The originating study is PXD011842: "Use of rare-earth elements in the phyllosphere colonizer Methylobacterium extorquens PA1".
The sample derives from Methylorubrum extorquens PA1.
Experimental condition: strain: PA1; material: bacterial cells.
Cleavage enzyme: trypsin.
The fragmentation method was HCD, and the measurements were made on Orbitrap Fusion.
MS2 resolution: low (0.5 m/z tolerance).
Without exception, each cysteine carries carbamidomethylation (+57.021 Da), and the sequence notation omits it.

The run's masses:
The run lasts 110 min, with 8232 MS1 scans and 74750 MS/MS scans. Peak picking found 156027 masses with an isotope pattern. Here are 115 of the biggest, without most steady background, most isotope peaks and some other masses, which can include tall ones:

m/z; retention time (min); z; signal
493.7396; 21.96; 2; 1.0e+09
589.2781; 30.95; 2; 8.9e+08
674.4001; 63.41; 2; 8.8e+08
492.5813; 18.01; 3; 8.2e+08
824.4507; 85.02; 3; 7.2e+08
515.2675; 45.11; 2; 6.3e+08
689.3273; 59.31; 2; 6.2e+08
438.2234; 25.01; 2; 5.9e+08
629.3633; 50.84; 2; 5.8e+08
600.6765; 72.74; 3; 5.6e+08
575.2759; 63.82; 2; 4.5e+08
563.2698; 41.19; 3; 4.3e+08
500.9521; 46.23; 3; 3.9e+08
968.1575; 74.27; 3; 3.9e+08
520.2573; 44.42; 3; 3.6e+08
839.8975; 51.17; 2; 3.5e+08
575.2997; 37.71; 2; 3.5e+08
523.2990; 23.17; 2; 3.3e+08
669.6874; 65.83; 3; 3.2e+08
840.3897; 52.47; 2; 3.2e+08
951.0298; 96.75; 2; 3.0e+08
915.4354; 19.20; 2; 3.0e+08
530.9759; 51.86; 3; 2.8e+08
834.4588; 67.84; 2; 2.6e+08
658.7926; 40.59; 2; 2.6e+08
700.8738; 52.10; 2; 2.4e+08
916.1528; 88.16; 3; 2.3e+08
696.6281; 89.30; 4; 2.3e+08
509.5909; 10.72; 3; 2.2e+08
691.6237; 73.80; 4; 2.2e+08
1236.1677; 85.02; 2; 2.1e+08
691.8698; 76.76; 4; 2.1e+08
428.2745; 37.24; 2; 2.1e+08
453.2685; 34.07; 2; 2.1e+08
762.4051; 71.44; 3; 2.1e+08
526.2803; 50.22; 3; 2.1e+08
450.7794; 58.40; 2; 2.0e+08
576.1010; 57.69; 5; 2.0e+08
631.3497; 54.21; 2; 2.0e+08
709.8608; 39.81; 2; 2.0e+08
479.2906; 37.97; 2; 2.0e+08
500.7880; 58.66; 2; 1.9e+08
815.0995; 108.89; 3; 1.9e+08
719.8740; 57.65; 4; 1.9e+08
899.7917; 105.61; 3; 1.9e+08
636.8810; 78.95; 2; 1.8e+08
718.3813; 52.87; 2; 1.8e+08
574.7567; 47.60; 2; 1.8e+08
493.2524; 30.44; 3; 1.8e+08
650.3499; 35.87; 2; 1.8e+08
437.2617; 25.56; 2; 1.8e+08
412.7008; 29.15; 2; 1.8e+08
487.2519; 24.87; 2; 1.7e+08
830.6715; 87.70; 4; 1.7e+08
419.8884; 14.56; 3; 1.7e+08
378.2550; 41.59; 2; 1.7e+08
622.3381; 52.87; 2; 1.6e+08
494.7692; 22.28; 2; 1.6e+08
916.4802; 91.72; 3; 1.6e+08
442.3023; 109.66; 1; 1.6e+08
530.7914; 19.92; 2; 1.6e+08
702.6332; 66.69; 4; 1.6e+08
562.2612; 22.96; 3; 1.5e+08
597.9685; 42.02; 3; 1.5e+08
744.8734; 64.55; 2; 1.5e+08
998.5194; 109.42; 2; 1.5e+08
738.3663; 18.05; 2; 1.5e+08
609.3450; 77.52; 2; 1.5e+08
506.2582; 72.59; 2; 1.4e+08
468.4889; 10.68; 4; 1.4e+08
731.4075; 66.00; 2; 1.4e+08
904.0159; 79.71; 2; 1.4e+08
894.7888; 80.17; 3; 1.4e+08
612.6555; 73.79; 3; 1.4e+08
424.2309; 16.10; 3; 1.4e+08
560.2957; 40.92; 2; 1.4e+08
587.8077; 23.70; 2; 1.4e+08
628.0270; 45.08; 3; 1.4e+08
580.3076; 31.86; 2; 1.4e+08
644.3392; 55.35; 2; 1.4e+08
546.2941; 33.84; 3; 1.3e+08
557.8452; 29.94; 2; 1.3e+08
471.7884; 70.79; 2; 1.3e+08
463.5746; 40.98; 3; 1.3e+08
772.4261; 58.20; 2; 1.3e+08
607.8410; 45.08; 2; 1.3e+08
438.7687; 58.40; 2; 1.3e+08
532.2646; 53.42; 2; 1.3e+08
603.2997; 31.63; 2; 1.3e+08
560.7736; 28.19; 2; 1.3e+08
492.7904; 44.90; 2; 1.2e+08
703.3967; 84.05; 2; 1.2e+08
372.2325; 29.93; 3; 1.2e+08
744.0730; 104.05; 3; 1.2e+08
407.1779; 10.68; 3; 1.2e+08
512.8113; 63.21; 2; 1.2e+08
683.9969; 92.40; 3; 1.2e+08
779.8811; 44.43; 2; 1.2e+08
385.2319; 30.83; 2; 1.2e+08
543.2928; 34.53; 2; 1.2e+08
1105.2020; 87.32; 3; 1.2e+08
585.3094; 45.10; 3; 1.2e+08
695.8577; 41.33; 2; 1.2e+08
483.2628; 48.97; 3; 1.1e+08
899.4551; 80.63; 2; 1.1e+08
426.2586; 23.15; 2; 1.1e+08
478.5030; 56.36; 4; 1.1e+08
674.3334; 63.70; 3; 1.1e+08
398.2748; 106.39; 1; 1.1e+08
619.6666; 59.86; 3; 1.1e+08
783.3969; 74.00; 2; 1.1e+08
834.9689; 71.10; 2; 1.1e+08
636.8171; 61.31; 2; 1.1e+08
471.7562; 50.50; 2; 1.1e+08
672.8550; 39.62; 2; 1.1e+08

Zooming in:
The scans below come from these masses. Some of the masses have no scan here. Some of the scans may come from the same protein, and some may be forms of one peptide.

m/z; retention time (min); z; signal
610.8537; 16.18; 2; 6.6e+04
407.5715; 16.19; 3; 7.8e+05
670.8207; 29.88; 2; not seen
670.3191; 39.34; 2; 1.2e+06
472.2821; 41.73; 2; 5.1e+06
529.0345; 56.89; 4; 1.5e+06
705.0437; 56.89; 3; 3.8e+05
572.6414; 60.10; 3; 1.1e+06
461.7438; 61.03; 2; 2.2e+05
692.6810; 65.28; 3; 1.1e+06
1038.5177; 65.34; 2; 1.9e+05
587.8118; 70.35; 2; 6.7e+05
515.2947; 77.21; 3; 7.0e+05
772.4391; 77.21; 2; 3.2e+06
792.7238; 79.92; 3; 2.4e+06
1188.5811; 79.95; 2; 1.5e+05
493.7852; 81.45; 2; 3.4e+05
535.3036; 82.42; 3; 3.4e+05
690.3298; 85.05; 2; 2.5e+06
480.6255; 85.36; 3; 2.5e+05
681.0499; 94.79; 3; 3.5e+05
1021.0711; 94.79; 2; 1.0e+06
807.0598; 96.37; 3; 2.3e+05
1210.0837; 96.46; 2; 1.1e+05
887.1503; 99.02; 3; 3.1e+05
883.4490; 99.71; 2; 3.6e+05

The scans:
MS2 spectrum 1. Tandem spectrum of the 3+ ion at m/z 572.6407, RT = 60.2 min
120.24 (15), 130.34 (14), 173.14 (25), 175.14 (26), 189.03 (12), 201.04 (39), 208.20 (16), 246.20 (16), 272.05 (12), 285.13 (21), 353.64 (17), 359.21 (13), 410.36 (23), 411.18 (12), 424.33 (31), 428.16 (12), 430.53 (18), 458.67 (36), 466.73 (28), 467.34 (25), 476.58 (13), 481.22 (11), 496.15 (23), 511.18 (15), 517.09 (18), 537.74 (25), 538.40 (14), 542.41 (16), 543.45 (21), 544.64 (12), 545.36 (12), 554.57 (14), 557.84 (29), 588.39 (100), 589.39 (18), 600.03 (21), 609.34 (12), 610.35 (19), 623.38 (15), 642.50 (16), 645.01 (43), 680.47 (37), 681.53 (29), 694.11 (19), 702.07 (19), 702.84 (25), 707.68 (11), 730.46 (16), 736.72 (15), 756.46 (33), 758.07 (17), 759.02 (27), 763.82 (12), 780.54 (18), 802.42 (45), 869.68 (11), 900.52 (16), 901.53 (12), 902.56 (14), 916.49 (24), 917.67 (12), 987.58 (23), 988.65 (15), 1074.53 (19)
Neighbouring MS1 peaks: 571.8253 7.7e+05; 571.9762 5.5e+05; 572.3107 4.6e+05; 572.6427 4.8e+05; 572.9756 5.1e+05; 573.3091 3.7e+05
Annotated peaks: 120.24 = imm F; 173.14 = a2; 175.14 = y1; 201.04 = b2; 410.36 = b4-H2O; 428.16 = b4; 430.53 = y12+++; 458.67 = y8++; 537.74 = y10++; 554.57 = b11++; 588.39 = y11++; 609.34 = y5; 642.50 = b6; 645.01 = y12++; 680.47 = y6; 702.07 = y13++; 916.49 = y8; 917.67 = y8 13C; 987.58 = y9; 988.65 = y9 13C; 1074.53 = y10
Proposed sequence: LSLNITSAHVATFGER
Assignment confidence: 99%
Competing matches: none found
From: Bifunctional uridylyltransferase/uridylyl-removing enzyme (glnD, A0AAX3WG94, Methylorubrum extorquens)

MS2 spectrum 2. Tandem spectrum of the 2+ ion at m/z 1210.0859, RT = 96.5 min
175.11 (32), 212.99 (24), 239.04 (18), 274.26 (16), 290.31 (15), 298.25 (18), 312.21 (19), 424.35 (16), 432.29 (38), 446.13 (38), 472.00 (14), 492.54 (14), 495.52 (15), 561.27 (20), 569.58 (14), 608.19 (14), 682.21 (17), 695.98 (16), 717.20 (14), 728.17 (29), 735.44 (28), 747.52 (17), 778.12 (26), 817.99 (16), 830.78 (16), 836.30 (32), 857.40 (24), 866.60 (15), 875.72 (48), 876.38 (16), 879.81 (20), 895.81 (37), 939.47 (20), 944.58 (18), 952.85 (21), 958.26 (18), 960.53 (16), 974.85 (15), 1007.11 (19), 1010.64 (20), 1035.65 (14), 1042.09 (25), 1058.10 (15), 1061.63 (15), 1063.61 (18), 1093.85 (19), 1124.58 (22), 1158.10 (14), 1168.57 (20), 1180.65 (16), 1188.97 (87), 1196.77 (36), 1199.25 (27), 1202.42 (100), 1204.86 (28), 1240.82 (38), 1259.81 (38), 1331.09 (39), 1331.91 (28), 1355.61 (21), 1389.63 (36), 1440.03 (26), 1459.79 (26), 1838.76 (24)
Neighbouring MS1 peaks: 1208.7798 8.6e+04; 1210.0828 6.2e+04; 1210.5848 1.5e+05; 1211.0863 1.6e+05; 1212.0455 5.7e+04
Annotated peaks: 175.11 = y1; 290.31 = y2; 446.13 = b3; 717.20 = b6; 747.52 = y6; 857.40 = y8-H2O; 875.72 = y8; 960.53 = b8; 1061.63 = a9; 1202.42 = y11; 1259.81 = y12; 1331.09 = y13; 1331.91 = y13 13C; 1459.79 = y14
Proposed sequence: [Carbamyl]-ECLASLKDEAGEVVGAACLIDR
Assignment confidence: 70%
Competing matches: ECLASLK[Carbamyl]DEAGEVVGAACLIDR (15%)
Same sequence; the site is what is uncertain.
From: Orotate phosphoribosyltransferase (pyrE, A9VYY9, Methylorubrum extorquens), if the peptide is right

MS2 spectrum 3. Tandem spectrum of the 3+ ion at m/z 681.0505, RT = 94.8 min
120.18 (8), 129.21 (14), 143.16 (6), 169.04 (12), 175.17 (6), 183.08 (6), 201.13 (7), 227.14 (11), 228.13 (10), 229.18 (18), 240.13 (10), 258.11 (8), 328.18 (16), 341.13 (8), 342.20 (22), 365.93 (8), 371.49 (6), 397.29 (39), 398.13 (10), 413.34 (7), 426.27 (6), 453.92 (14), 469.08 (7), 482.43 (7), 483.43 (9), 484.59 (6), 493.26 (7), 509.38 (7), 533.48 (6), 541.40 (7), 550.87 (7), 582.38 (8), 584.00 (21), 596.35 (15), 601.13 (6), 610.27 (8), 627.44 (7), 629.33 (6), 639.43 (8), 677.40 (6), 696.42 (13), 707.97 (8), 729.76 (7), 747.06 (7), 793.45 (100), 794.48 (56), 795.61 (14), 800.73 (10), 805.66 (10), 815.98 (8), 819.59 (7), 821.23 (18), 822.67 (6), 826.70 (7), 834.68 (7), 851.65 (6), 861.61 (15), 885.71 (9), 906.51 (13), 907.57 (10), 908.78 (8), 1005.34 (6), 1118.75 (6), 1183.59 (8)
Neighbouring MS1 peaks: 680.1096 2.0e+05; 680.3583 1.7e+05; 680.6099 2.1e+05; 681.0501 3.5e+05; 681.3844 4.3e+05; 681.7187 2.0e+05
Annotated peaks: 175.17 = y1; 201.13 = a2; 229.18 = b2; 342.20 = b3; 397.29 = y7++; 413.34 = a4; 453.92 = y8++; 483.43 = b10++; 627.44 = b6; 639.43 = y5; 696.42 = y6; 707.97 = y14++; 793.45 = y7; 794.48 = y7 13C; 906.51 = y8
Proposed sequence: IDIVVSPAIGGIIPGYETAR
Assignment confidence: 99%
Competing matches: none found
From: Orotate phosphoribosyltransferase (pyrE, A9VYY9, Methylorubrum extorquens)

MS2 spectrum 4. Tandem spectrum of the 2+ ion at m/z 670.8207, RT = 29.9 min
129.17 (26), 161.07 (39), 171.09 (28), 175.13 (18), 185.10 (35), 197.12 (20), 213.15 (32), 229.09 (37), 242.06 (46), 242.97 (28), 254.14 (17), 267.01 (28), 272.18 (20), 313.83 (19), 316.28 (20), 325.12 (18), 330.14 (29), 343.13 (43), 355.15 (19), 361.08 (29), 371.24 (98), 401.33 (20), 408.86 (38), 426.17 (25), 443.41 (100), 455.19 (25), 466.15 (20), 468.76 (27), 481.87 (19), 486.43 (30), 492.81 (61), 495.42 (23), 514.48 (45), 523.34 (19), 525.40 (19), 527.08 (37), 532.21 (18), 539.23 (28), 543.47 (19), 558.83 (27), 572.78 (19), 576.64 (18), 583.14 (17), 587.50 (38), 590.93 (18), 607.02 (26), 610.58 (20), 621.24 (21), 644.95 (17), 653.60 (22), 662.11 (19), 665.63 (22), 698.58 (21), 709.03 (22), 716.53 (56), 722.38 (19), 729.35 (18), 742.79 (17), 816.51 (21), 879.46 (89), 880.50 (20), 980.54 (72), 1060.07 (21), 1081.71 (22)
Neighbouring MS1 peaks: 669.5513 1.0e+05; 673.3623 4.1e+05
Annotated peaks: 161.07 = a2; 171.09 = b2-H2O; 175.13 = y1; 242.06 = b3-H2O; 343.13 = b4-H2O; 361.08 = b4; 371.24 = y3; 486.43 = y4; 587.50 = y5; 662.11 = parent-H2O++; 716.53 = y6; 879.46 = y7; 880.50 = y7 13C; 980.54 = y8; 1081.71 = y9
Proposed sequence: TSATTYETDPVR
Assignment confidence: 99%
Competing matches: none found
From: Bifunctional uridylyltransferase/uridylyl-removing enzyme (glnD, A0AAX3WG94, Methylorubrum extorquens)

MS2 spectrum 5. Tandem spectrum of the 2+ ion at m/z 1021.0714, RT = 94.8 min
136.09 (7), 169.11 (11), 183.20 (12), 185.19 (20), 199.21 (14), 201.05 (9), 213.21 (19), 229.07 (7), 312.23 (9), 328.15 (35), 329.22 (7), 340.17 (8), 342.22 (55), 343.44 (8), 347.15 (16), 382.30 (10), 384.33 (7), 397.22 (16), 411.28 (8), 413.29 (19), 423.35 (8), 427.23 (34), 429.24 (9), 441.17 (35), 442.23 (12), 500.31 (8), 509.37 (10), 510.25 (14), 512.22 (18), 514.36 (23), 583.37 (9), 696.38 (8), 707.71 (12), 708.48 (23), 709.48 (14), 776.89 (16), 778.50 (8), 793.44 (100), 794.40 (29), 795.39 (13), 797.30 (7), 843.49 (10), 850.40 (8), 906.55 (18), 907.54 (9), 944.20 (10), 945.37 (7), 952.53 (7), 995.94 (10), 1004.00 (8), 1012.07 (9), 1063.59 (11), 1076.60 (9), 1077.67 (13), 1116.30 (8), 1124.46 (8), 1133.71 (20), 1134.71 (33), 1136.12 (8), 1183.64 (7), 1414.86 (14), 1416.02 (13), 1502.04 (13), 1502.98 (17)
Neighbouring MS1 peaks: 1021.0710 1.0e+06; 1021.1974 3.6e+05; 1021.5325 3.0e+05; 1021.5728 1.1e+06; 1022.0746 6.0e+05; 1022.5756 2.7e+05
Same neutral mass as scan 3, at another charge and at about the same time. The peaks in common include that scan's b3, y7 and y8.
Annotated peaks: 136.09 = imm Y; 201.05 = a2; 342.22 = b3; 347.15 = y3; 413.29 = a4; 423.35 = b4-H2O; 441.17 = b4; 442.23 = b4 13C; 778.50 = b8-NH3; 793.44 = y7; 794.40 = y7 13C; 850.40 = y17++; 906.55 = y8; 907.54 = y8 13C; 1012.07 = parent-H2O++; 1076.60 = y10; 1133.71 = y11; 1414.86 = y14; 1416.02 = y14 13C; 1502.04 = y15
Proposed sequence: IDIVVSPAIGGIIPGYETAR
Assignment confidence: 99%
Competing matches: none found
From: Orotate phosphoribosyltransferase (pyrE, A9VYY9, Methylorubrum extorquens)

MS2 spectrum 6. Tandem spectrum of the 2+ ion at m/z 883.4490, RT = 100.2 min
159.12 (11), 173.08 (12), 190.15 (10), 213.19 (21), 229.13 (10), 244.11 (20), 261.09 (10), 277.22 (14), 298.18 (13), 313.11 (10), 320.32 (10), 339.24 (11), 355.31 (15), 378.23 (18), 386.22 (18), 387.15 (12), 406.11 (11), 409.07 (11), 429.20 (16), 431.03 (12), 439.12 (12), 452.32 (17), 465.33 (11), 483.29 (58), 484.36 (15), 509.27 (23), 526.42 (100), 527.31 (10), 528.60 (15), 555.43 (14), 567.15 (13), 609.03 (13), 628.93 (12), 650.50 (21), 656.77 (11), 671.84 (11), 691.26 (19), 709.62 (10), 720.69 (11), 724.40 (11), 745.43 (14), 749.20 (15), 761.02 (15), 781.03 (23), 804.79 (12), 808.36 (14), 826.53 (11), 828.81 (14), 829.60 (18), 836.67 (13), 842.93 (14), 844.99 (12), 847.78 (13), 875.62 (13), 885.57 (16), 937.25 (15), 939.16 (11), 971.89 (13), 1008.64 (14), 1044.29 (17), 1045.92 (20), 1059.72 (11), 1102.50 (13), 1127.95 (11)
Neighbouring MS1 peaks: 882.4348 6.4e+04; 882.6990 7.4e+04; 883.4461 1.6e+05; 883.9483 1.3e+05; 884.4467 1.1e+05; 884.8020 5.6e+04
Annotated peaks: -
Proposed sequence: unknown

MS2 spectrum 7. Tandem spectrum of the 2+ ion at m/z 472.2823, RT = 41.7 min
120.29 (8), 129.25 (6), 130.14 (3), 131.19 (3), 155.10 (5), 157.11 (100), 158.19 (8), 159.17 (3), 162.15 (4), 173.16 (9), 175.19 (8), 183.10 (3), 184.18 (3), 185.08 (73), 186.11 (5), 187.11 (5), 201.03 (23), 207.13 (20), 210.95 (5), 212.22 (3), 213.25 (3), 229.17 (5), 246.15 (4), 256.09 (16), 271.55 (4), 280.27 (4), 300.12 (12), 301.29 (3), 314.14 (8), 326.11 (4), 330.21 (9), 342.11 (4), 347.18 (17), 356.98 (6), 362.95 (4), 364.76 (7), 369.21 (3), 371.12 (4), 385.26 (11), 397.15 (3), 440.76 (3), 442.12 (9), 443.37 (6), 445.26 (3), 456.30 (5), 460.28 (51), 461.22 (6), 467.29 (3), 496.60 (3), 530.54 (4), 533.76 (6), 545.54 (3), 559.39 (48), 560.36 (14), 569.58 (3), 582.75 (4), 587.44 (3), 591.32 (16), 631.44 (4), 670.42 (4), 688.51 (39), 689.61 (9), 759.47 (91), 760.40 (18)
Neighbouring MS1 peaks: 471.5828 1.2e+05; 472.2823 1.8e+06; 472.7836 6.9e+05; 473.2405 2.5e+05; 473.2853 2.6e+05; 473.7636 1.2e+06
Annotated peaks: 157.11 = a2; 175.19 = y1; 185.08 = b2; 229.17 = y2-NH3; 246.15 = y2; 256.09 = b3; 330.21 = y3-NH3; 347.18 = y3; 385.26 = b4; 443.37 = y4-NH3; 456.30 = a5; 460.28 = y4; 461.22 = y4 13C; 559.39 = y5; 560.36 = y5 13C; 688.51 = y6; 689.61 = y6 13C; 759.47 = y7; 760.40 = y7 13C
Proposed sequence: ALAEVITAR
Assignment confidence: 99%
Competing matches: none found
From: Orotate phosphoribosyltransferase (pyrE, A9VYY9, Methylorubrum extorquens)

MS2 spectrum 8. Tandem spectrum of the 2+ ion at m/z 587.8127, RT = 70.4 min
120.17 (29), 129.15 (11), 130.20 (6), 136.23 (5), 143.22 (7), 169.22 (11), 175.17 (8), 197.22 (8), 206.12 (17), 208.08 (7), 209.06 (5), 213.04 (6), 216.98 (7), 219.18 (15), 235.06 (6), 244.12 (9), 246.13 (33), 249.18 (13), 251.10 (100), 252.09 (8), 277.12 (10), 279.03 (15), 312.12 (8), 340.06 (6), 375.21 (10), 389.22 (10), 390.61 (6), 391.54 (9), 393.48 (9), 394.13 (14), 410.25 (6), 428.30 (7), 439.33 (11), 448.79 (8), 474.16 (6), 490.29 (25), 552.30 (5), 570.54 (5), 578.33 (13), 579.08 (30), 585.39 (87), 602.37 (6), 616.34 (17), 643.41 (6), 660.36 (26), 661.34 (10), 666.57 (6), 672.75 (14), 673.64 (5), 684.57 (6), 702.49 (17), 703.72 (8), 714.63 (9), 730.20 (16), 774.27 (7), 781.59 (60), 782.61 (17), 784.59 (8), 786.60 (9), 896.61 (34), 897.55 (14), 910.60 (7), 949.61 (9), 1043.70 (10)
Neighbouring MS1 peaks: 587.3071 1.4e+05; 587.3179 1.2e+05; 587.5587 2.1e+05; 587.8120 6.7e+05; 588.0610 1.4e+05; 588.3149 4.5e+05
Annotated peaks: 120.17 = imm F; 129.15 = y1-H2O; 251.10 = a2; 279.03 = b2; 389.22 = y3; 391.54 = y7++; 394.13 = b3; 448.79 = y8++; 579.08 = parent-H2O++; 585.39 = y5; 666.57 = y6-H2O; 684.57 = y6; 781.59 = y7; 782.61 = y7 13C; 786.60 = b7; 896.61 = y8; 897.55 = y8 13C; 1043.70 = y9
Proposed sequence: MFDPVPVLEK
Assignment confidence: 99%
Competing matches: none found
From: Bifunctional uridylyltransferase/uridylyl-removing enzyme (glnD, A0AAX3WG94, Methylorubrum extorquens)

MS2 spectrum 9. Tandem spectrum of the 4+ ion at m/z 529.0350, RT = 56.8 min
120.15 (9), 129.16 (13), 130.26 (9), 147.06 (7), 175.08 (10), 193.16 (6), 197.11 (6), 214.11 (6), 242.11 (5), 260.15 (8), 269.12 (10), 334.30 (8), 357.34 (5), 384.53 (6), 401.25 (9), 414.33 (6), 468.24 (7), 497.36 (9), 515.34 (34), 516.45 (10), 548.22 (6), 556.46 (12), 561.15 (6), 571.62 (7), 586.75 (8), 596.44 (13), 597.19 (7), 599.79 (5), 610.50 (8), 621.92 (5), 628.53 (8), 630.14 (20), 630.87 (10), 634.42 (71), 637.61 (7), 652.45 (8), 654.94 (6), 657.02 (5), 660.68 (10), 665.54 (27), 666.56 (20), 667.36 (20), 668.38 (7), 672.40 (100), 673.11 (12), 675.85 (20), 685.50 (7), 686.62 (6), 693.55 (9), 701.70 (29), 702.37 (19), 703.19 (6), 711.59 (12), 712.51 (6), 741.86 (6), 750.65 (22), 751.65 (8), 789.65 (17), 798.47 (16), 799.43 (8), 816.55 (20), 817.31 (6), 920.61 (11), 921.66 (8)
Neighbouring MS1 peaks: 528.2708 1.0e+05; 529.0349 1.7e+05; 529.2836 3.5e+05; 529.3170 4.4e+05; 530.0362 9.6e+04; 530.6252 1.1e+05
Annotated peaks: 120.15 = imm F; 175.08 = y1; 197.11 = b2-NH3; 214.11 = b2; 401.25 = y3; 497.36 = y4-H2O; 515.34 = y4; 516.45 = y4 13C; 556.46 = y9++; 596.44 = y5-H2O or y15+++; 630.14 = y10++; 634.42 = y16+++; 652.45 = b6-NH3; 665.54 = y11++; 672.40 = y17+++; 701.70 = b12++; 711.59 = y6; 712.51 = y6 13C; 750.65 = b13++
Proposed sequence: VNIRGEDAFERDPVNLIR
Assignment confidence: 99%
Competing matches: none found
From: Bifunctional uridylyltransferase/uridylyl-removing enzyme (glnD, A0AAX3WG94, Methylorubrum extorquens)

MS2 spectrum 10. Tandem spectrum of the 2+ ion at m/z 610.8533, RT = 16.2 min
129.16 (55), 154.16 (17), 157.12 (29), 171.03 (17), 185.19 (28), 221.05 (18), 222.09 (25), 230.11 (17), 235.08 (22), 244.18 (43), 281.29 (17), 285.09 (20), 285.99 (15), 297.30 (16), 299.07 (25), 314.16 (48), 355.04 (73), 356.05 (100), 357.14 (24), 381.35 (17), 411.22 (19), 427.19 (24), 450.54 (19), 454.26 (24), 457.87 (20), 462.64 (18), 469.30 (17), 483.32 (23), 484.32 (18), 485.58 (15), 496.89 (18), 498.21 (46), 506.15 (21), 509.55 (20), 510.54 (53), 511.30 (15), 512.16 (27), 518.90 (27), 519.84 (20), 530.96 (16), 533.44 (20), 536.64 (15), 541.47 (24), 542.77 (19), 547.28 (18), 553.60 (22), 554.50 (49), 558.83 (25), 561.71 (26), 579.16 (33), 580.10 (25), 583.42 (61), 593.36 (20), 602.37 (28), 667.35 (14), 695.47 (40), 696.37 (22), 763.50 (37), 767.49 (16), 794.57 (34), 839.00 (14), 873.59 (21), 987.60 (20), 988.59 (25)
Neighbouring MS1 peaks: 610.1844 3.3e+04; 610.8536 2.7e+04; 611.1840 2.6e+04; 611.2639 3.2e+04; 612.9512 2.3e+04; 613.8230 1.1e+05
Annotated peaks: 129.16 = y1-H2O; 157.12 = a2; 185.19 = b2; 244.18 = y2; 314.16 = b3; 381.35 = y3; 427.19 = b4; 454.26 = y8++; 518.90 = y9++; 554.50 = y10++; 695.47 = y6; 696.37 = y6 13C; 794.57 = y7
Proposed sequence: IAELVADKHPK
Assignment confidence: 99%
Competing matches: none found
From: Bifunctional uridylyltransferase/uridylyl-removing enzyme (glnD, A0AAX3WG94, Methylorubrum extorquens)

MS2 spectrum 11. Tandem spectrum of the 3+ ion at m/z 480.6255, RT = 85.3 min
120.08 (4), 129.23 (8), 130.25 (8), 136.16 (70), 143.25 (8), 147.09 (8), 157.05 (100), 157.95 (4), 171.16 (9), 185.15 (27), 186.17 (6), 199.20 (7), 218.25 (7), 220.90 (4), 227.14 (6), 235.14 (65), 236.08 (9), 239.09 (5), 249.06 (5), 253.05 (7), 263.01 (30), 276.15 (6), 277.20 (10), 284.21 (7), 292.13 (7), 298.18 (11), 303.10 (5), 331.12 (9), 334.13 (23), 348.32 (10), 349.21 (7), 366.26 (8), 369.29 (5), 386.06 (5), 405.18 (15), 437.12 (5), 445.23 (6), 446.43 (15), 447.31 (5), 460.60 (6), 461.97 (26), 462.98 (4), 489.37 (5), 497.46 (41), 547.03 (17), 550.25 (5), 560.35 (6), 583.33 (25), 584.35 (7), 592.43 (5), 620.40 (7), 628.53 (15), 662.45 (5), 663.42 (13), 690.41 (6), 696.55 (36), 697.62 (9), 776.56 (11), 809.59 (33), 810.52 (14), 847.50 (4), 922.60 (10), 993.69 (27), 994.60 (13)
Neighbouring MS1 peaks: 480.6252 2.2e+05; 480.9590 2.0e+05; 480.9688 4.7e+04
Annotated peaks: 129.23 = y1-H2O; 136.16 = imm Y; 147.09 = y1; 157.05 = a2; 185.15 = b2; 218.25 = y2; 331.12 = y3; 348.32 = b3; 405.18 = y7++; 446.43 = y4; 461.97 = y8++; 497.46 = y9++; 547.03 = y10++; 583.33 = y5; 584.35 = y5 13C; 628.53 = y11++; 696.55 = y6; 697.62 = y6 13C; 809.59 = y7; 810.52 = y7 13C; 922.60 = y8; 993.69 = y9
Proposed sequence: ALYVAILLHDIAK
Assignment confidence: 99%
Competing matches: none found
From: Bifunctional uridylyltransferase/uridylyl-removing enzyme (glnD, A0AAX3WG94, Methylorubrum extorquens)

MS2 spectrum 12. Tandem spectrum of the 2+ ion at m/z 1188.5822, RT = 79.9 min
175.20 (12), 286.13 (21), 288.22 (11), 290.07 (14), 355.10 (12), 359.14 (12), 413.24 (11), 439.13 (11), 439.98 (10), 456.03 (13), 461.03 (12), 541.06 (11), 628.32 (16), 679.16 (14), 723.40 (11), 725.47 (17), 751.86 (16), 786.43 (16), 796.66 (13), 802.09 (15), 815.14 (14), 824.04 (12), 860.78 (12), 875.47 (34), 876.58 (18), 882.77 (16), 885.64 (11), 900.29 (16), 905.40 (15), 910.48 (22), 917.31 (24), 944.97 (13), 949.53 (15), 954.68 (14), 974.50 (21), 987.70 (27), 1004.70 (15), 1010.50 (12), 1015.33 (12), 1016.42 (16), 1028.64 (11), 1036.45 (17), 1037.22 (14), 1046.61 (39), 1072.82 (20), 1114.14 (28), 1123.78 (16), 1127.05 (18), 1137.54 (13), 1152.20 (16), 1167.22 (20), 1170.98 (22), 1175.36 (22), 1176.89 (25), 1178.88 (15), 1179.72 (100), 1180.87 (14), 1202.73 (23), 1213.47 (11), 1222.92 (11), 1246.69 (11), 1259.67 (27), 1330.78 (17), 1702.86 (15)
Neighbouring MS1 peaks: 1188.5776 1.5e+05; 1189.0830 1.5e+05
Annotated peaks: 175.20 = y1; 290.07 = b2 or y2; 456.03 = b4-H2O; 875.47 = y8; 876.58 = y8 13C; 900.29 = b8-NH3; 917.31 = b8; 974.50 = y9; 987.70 = y19++ or b19++; 1028.64 = b9-H2O; 1046.61 = b9; 1179.72 = parent-H2O++; 1202.73 = y11; 1259.67 = y12; 1330.78 = y13; 1702.86 = y16
Proposed sequence: ECLASLKDEAGEVVGAACLIDR
Assignment confidence: 99%
Competing matches: none found
From: Orotate phosphoribosyltransferase (pyrE, A9VYY9, Methylorubrum extorquens)

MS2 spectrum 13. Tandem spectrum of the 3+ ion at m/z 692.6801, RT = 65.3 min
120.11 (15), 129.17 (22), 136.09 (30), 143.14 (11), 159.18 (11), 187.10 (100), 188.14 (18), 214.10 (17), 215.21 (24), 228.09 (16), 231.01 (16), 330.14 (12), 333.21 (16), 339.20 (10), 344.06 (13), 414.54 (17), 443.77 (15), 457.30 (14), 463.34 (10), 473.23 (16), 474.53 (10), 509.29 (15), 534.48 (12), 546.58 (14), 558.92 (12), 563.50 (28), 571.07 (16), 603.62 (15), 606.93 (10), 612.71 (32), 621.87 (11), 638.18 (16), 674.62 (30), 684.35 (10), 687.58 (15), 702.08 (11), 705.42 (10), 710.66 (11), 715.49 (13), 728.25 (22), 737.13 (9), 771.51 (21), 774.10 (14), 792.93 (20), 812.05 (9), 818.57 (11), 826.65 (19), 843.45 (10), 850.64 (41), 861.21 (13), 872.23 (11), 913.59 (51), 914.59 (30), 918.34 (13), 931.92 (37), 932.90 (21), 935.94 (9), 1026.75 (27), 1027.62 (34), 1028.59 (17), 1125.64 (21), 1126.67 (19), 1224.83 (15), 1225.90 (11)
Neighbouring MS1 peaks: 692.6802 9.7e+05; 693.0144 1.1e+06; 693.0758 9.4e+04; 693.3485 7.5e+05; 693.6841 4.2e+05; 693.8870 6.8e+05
Annotated peaks: 136.09 = imm Y; 187.10 = a2; 215.21 = b2; 457.30 = y9++; 563.50 = y11++; 612.71 = y12++; 705.42 = b6-H2O; 728.25 = y14++; 826.65 = y8; 913.59 = y9; 914.59 = y9 13C; 931.92 = y17++; 1026.75 = y10; 1125.64 = y11; 1224.83 = y12; 1225.90 = y12 13C
Proposed sequence: TLYDETEVVLSGGHSEIAR
Assignment confidence: 90%
Competing matches: none found
From: Bifunctional uridylyltransferase/uridylyl-removing enzyme (glnD, A0AAX3WG94, Methylorubrum extorquens)

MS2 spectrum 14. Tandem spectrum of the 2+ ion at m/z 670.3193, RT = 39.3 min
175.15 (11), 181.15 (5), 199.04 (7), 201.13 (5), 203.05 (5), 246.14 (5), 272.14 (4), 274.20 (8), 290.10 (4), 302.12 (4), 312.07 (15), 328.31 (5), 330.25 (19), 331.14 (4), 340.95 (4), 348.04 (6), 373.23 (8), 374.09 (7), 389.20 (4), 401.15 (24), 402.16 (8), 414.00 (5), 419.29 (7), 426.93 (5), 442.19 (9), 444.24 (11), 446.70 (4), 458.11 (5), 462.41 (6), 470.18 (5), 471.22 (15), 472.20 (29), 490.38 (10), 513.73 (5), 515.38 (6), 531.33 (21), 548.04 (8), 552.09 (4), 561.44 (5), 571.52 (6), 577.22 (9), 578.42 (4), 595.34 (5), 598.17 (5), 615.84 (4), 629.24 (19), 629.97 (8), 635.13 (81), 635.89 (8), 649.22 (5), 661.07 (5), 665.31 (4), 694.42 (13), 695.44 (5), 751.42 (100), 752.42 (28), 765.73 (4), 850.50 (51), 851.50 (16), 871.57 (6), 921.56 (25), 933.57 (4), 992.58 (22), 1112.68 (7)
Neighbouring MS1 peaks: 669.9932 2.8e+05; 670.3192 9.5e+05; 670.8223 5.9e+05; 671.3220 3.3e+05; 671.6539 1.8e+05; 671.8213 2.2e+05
Annotated peaks: -
Proposed sequence: no confident match

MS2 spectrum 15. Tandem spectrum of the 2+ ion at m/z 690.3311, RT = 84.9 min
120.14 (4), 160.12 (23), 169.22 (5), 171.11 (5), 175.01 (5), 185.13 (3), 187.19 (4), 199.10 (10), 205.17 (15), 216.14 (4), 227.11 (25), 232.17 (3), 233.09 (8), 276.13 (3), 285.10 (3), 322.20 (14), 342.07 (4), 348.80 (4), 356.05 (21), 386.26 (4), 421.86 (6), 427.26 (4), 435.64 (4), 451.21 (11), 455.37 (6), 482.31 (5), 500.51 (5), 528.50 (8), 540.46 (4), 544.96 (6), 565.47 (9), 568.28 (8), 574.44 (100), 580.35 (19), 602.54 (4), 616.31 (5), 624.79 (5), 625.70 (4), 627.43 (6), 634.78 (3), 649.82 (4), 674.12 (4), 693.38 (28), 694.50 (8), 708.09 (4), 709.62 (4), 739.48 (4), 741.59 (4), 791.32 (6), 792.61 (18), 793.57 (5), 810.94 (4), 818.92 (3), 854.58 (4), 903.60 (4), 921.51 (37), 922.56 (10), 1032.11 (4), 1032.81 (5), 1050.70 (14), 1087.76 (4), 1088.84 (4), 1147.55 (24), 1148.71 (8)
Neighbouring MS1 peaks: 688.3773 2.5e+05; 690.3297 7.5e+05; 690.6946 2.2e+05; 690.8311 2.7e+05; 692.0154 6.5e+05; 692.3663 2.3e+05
Annotated peaks: 120.14 = imm F; 175.01 = y1; 205.17 = a2; 233.09 = b2; 322.20 = y2; 451.21 = y3; 565.47 = y9-H2O++; 574.44 = y9++; 580.35 = y4; 624.79 = y10++; 693.38 = y5; 694.50 = y5 13C; 792.61 = y6; 793.57 = y6 13C; 921.51 = y7; 922.56 = y7 13C; 1050.70 = y8; 1147.55 = y9; 1148.71 = y9 13C
Proposed sequence: MTPEEVLEEFR
Assignment confidence: 99%
Competing matches: none found
From: Orotate phosphoribosyltransferase (pyrE, A9VYY9, Methylorubrum extorquens)

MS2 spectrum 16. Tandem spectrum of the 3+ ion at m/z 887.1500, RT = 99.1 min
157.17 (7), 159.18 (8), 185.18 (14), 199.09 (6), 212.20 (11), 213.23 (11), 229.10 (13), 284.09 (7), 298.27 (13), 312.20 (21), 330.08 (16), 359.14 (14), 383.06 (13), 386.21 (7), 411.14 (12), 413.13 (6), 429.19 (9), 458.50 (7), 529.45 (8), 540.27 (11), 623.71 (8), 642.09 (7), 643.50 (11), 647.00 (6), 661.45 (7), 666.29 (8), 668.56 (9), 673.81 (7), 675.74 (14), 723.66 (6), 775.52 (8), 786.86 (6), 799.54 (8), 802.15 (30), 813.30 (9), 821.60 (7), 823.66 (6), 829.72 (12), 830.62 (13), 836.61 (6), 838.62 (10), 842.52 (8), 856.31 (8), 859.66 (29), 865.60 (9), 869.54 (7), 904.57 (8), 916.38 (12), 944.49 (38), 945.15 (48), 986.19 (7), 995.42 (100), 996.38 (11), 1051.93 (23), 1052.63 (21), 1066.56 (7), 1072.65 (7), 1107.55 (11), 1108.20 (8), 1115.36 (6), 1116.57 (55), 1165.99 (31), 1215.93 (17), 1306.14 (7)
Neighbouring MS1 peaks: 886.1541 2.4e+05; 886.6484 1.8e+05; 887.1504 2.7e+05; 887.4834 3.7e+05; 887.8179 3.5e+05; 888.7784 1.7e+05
Annotated peaks: 157.17 = y1-H2O; 213.23 = b2-H2O; 312.20 = b3-H2O; 330.08 = b3; 411.14 = b4-H2O; 429.19 = b4; 540.27 = b5-H2O; 643.50 = y6-H2O or a6; 661.45 = y6; 802.15 = y14++; 859.66 = y15++; 916.38 = y16++; 944.49 = y17++; 986.19 = y18-H2O++; 995.42 = y18++; 1051.93 = y19++; 1066.56 = y9; 1116.57 = y20++; 1165.99 = y21++
Proposed sequence: ETVVEITGLDRPGLLYELTTGLNR
Assignment confidence: 99%
Competing matches: none found
From: Bifunctional uridylyltransferase/uridylyl-removing enzyme (glnD, A0AAX3WG94, Methylorubrum extorquens)

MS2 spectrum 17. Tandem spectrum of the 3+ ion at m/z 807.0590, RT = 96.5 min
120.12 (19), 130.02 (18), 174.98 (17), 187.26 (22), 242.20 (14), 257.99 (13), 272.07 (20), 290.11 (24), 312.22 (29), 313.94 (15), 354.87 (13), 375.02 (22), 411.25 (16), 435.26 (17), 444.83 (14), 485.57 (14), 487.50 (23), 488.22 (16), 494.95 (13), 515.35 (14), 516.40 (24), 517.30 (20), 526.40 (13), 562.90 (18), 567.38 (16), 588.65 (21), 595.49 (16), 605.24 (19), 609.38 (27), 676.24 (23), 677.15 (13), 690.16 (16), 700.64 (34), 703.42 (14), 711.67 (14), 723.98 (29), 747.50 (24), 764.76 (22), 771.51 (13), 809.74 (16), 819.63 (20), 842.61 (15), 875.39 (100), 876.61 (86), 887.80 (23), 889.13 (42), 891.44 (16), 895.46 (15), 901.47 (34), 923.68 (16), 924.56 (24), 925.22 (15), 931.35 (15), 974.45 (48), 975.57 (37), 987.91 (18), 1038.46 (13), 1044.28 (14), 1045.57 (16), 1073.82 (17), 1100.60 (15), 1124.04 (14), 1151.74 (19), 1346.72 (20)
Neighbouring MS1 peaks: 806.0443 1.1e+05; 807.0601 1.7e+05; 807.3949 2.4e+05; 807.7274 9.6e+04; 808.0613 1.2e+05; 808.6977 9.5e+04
Compared with scan 12, this peptide measures about 43.01 Da heavier. Recurring here: scan 12's y1, y8 and y9.
Annotated peaks: 174.98 = y1; 272.07 = y2-H2O; 290.11 = y2; 516.40 = y4; 609.38 = b11++; 676.24 = y5; 747.50 = y6; 875.39 = y8; 974.45 = y9; 975.57 = y9 13C; 987.91 = y19++; 1044.28 = y20++; 1073.82 = y10; 1124.04 = y21++; 1346.72 = b12
Proposed sequence: [Carbamyl]-ECLASLKDEAGEVVGAACLIDR
Assignment confidence: 85%
Competing matches: none found
From: Orotate phosphoribosyltransferase (pyrE, A9VYY9, Methylorubrum extorquens)

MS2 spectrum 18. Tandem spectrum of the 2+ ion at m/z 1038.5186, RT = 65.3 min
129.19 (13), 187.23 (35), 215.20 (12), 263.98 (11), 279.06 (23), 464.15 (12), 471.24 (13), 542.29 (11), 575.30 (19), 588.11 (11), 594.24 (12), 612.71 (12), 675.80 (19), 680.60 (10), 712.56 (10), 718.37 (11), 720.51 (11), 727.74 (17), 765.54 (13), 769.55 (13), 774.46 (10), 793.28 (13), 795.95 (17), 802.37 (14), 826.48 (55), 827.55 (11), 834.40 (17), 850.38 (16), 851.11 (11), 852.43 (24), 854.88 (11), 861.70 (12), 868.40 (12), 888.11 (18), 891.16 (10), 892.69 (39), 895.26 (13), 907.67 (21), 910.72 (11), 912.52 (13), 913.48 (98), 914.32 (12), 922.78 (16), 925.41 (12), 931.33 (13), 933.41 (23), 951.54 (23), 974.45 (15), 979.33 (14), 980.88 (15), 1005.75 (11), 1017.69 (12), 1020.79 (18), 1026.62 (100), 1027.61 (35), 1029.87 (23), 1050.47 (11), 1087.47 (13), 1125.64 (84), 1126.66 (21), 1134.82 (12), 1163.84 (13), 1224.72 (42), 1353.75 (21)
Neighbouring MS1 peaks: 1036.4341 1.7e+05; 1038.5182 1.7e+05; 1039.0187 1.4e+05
Same neutral mass as scan 13, in a different charge state and at about the same time. Shared peaks include that scan's b2, y8, y9, y10, y11 and y12.
Annotated peaks: 187.23 = a2; 215.20 = b2; 575.30 = y5; 594.24 = a5; 712.56 = y6; 769.55 = y7; 826.48 = y8; 827.55 = y8 13C; 834.40 = b7-H2O; 852.43 = b7; 913.48 = y9; 914.32 = y9 13C; 933.41 = b8-H2O; 951.54 = b8; 1026.62 = y10; 1027.61 = y10 13C; 1050.47 = b9; 1125.64 = y11; 1126.66 = y11 13C; 1224.72 = y12; 1353.75 = y13
Proposed sequence: TLYDETEVVLSGGHSEIAR
Assignment confidence: 99%
Competing matches: none found
From: Bifunctional uridylyltransferase/uridylyl-removing enzyme (glnD, A0AAX3WG94, Methylorubrum extorquens)

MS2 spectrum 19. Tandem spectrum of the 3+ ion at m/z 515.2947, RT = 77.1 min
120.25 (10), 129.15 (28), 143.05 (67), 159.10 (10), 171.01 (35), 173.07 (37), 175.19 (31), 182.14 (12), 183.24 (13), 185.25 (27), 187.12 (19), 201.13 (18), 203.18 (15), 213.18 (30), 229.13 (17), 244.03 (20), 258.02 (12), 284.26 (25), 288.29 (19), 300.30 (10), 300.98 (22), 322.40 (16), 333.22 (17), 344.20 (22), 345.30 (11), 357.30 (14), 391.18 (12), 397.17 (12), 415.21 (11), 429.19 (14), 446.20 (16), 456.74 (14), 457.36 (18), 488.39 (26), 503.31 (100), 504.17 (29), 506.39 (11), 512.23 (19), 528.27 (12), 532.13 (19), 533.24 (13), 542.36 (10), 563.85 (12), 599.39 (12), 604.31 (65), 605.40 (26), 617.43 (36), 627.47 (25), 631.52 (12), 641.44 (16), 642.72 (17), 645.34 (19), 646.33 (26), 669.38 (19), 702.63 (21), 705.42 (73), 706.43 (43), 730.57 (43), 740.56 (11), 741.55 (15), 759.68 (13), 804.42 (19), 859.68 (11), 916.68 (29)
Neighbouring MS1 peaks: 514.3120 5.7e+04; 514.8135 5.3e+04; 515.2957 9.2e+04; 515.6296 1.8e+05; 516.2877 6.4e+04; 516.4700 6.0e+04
Annotated peaks: 143.05 = a2; 171.01 = b2; 175.19 = y1; 229.13 = y2-NH3; 284.26 = b3; 333.22 = y3; 446.20 = y4; 503.31 = y5; 504.17 = y5 13C; 599.39 = a6; 604.31 = y6; 605.40 = y6 13C; 705.42 = y7; 706.43 = y7 13C; 804.42 = y8
Proposed sequence: AVIVEDIVTTGLSAR
Assignment confidence: 99%
Competing matches: none found
From: Orotate phosphoribosyltransferase (pyrE, A9VYY9, Methylorubrum extorquens)

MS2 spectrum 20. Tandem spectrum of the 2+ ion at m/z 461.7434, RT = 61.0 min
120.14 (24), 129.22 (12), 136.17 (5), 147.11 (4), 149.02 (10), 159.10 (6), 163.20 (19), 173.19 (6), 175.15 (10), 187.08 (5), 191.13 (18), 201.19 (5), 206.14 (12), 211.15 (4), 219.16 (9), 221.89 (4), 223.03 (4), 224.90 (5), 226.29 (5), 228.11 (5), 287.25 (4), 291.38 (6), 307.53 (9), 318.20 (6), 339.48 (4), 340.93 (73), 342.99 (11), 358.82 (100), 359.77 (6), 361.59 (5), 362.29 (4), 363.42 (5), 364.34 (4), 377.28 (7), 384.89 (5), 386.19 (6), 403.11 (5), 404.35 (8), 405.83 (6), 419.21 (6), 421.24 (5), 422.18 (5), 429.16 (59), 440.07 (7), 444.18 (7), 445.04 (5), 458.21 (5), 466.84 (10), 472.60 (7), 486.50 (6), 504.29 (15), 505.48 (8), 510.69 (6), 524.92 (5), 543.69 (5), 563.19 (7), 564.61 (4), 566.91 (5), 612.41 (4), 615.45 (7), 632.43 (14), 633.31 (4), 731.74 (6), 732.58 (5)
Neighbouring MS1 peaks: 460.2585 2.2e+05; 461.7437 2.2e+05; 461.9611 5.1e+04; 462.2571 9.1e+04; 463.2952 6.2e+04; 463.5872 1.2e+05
Annotated peaks: -
Proposed sequence: unknown

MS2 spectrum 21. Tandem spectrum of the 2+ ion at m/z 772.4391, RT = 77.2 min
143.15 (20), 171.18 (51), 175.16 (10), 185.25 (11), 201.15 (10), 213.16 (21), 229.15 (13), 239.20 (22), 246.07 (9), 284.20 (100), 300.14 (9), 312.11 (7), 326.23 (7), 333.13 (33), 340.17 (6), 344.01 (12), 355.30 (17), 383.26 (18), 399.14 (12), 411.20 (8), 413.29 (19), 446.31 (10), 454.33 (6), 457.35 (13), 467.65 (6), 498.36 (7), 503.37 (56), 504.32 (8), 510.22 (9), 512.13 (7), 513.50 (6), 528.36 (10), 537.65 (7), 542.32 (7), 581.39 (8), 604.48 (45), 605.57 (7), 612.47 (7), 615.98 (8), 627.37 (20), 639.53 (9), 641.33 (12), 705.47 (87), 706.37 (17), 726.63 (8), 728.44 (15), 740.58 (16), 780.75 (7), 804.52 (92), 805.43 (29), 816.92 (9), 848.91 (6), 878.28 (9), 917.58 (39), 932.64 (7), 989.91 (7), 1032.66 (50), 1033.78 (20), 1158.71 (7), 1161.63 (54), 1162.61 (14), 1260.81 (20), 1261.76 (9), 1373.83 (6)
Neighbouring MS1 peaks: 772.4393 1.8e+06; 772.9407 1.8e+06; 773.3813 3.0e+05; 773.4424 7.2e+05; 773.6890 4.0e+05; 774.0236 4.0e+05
The same neutral mass as scan 19, at another charge and at about the same time. The peaks in common include that scan's b3, y1, y3, y4, y5, y6, y7 and y8.
Annotated peaks: 143.15 = a2; 171.18 = b2; 175.16 = y1; 229.15 = y2-NH3; 246.07 = y2; 284.20 = b3; 333.13 = y3; 355.30 = a4; 383.26 = b4; 446.31 = y4; 503.37 = y5; 504.32 = y5 13C; 581.39 = y11++; 604.48 = y6; 605.57 = y6 13C; 627.37 = b6; 705.47 = y7; 706.37 = y7 13C; 740.58 = b7; 804.52 = y8; 805.43 = y8 13C; 917.58 = y9; 1032.66 = y10; 1033.78 = y10 13C; 1161.63 = y11; 1162.61 = y11 13C; 1260.81 = y12; 1261.76 = y12 13C; 1373.83 = y13
Proposed sequence: AVIVEDIVTTGLSAR
Assignment confidence: 99%
Competing matches: none found
From: Orotate phosphoribosyltransferase (pyrE, A9VYY9, Methylorubrum extorquens)

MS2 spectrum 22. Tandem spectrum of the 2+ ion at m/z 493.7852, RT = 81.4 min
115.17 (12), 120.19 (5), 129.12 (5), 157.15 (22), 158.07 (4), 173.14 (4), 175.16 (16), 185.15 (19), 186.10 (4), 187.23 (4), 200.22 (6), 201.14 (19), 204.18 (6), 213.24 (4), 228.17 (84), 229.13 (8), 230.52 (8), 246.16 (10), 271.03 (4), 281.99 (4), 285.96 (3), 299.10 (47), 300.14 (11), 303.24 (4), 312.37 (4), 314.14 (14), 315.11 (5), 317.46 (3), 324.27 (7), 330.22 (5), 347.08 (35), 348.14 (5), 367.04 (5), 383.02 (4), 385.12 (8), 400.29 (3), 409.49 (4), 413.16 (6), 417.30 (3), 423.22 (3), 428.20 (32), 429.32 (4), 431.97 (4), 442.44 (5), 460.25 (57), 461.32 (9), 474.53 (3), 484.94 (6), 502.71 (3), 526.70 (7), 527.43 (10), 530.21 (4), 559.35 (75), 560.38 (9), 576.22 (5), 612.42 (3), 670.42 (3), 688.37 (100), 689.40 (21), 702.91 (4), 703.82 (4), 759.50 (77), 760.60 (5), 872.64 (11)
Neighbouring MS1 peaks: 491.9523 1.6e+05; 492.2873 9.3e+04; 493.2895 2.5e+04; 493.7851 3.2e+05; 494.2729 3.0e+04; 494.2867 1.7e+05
Against scan 7, the neutral mass is about 43.01 Da heavier. The peaks in common include scan 7's y1, y2, y3, y4, y5, y6 and y7. Moved by the same mass: scan 7's b2 to 228.17, b3 to 299.10, b4 to 428.20.
Annotated peaks: 115.17 = b1; 157.15 = y1-H2O; 175.16 = y1; 200.22 = a2; 228.17 = b2; 230.52 = y4++; 246.16 = y2; 299.10 = b3; 330.22 = y3-NH3; 347.08 = y3; 428.20 = b4; 429.32 = b4 13C; 460.25 = y4; 461.32 = y4 13C; 527.43 = b5; 559.35 = y5; 560.38 = y5 13C; 612.42 = a6; 670.42 = y6-H2O; 688.37 = y6; 689.40 = y6 13C; 759.50 = y7; 760.60 = y7 13C; 872.64 = y8
Proposed sequence: [Carbamyl]-ALAEVITAR
Assignment confidence: 90%
Competing matches: none found
From: Orotate phosphoribosyltransferase (pyrE, A9VYY9, Methylorubrum extorquens)

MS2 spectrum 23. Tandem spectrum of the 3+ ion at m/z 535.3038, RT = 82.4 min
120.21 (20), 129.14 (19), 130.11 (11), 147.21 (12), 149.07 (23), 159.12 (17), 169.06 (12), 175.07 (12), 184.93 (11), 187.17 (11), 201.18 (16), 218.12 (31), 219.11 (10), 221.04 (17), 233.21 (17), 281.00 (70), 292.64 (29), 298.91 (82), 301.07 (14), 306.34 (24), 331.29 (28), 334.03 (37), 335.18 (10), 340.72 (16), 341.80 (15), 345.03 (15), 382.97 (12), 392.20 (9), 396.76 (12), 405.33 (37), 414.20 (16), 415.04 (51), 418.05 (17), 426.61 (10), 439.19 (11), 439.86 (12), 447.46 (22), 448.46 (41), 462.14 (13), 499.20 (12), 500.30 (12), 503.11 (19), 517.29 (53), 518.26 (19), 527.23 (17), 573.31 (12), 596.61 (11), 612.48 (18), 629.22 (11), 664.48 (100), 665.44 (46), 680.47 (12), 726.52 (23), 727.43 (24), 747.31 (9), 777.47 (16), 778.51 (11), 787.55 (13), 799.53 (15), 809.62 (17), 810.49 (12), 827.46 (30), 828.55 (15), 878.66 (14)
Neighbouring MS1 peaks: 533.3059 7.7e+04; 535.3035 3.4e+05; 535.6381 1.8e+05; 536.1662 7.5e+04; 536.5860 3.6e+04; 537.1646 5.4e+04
Annotated peaks: 120.21 = imm F; 129.14 = y1-H2O; 147.21 = y1; 159.12 = imm W; 201.18 = y2-NH3; 218.12 = y2; 331.29 = y3; 405.33 = b8-H2O++; 414.20 = b8++; 439.86 = y7++; 499.20 = b5; 500.30 = y4-NH3; 517.29 = y4; 518.26 = y4 13C; 612.48 = b6; 664.48 = y5; 665.44 = y5 13C; 726.52 = b7; 777.47 = y6; 827.46 = b8; 828.55 = b8 13C; 878.66 = y7
Proposed sequence: GGLRDLNTLFWIAK
Assignment confidence: 99%
Competing matches: none found
From: Bifunctional uridylyltransferase/uridylyl-removing enzyme (glnD, A0AAX3WG94, Methylorubrum extorquens)

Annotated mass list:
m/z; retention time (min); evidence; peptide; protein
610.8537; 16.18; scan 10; IAELVADKHPK; glnD
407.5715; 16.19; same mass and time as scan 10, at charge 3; IAELVADKHPK; glnD
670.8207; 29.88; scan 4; TSATTYETDPVR; glnD
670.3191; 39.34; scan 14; unknown; -
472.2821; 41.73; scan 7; ALAEVITAR; pyrE
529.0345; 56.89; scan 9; VNIRGEDAFERDPVNLIR; glnD
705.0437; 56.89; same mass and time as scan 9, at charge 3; VNIRGEDAFERDPVNLIR; glnD
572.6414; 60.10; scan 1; LSLNITSAHVATFGER; glnD
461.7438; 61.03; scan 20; unknown; -
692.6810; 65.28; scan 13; TLYDETEVVLSGGHSEIAR; glnD
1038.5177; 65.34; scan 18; TLYDETEVVLSGGHSEIAR; glnD
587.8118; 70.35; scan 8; MFDPVPVLEK; glnD
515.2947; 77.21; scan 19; AVIVEDIVTTGLSAR; pyrE
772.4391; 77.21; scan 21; AVIVEDIVTTGLSAR; pyrE
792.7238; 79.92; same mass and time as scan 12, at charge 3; ECLASLKDEAGEVVGAACLIDR; pyrE
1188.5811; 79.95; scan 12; ECLASLKDEAGEVVGAACLIDR; pyrE
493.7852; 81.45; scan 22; [Carbamyl]-ALAEVITAR; pyrE
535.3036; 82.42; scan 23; GGLRDLNTLFWIAK; glnD
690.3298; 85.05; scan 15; MTPEEVLEEFR; pyrE
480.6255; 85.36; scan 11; ALYVAILLHDIAK; glnD
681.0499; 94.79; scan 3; IDIVVSPAIGGIIPGYETAR; pyrE
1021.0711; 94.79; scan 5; IDIVVSPAIGGIIPGYETAR; pyrE
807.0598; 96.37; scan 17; [Carbamyl]-ECLASLKDEAGEVVGAACLIDR; pyrE
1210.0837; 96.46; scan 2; [Carbamyl]-ECLASLKDEAGEVVGAACLIDR (uncertain); pyrE, if the peptide is right
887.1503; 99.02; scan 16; ETVVEITGLDRPGLLYELTTGLNR; glnD
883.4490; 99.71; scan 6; unknown; -

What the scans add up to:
- Scans 1, 4, 8, 9, 10, 11, 13, 16, 18 and 23: 9 peptides of Bifunctional uridylyltransferase/uridylyl-removing enzyme (glnD, A0AAX3WG94, Methylorubrum extorquens). These scans cover residues 1-10, 230-243, 380-397, 523-535, 633-651, 710-721, 801-811 and 833-872 of its 928 residues.
- Scans 3, 5, 7, 12, 15, 17, 19, 21 and 22: 5 peptides of Orotate phosphoribosyltransferase (pyrE, A9VYY9, Methylorubrum extorquens). These scans cover residues 1-11, 51-59, 63-82 and 113-149 of its 196 residues. Scan 2 may belong here too.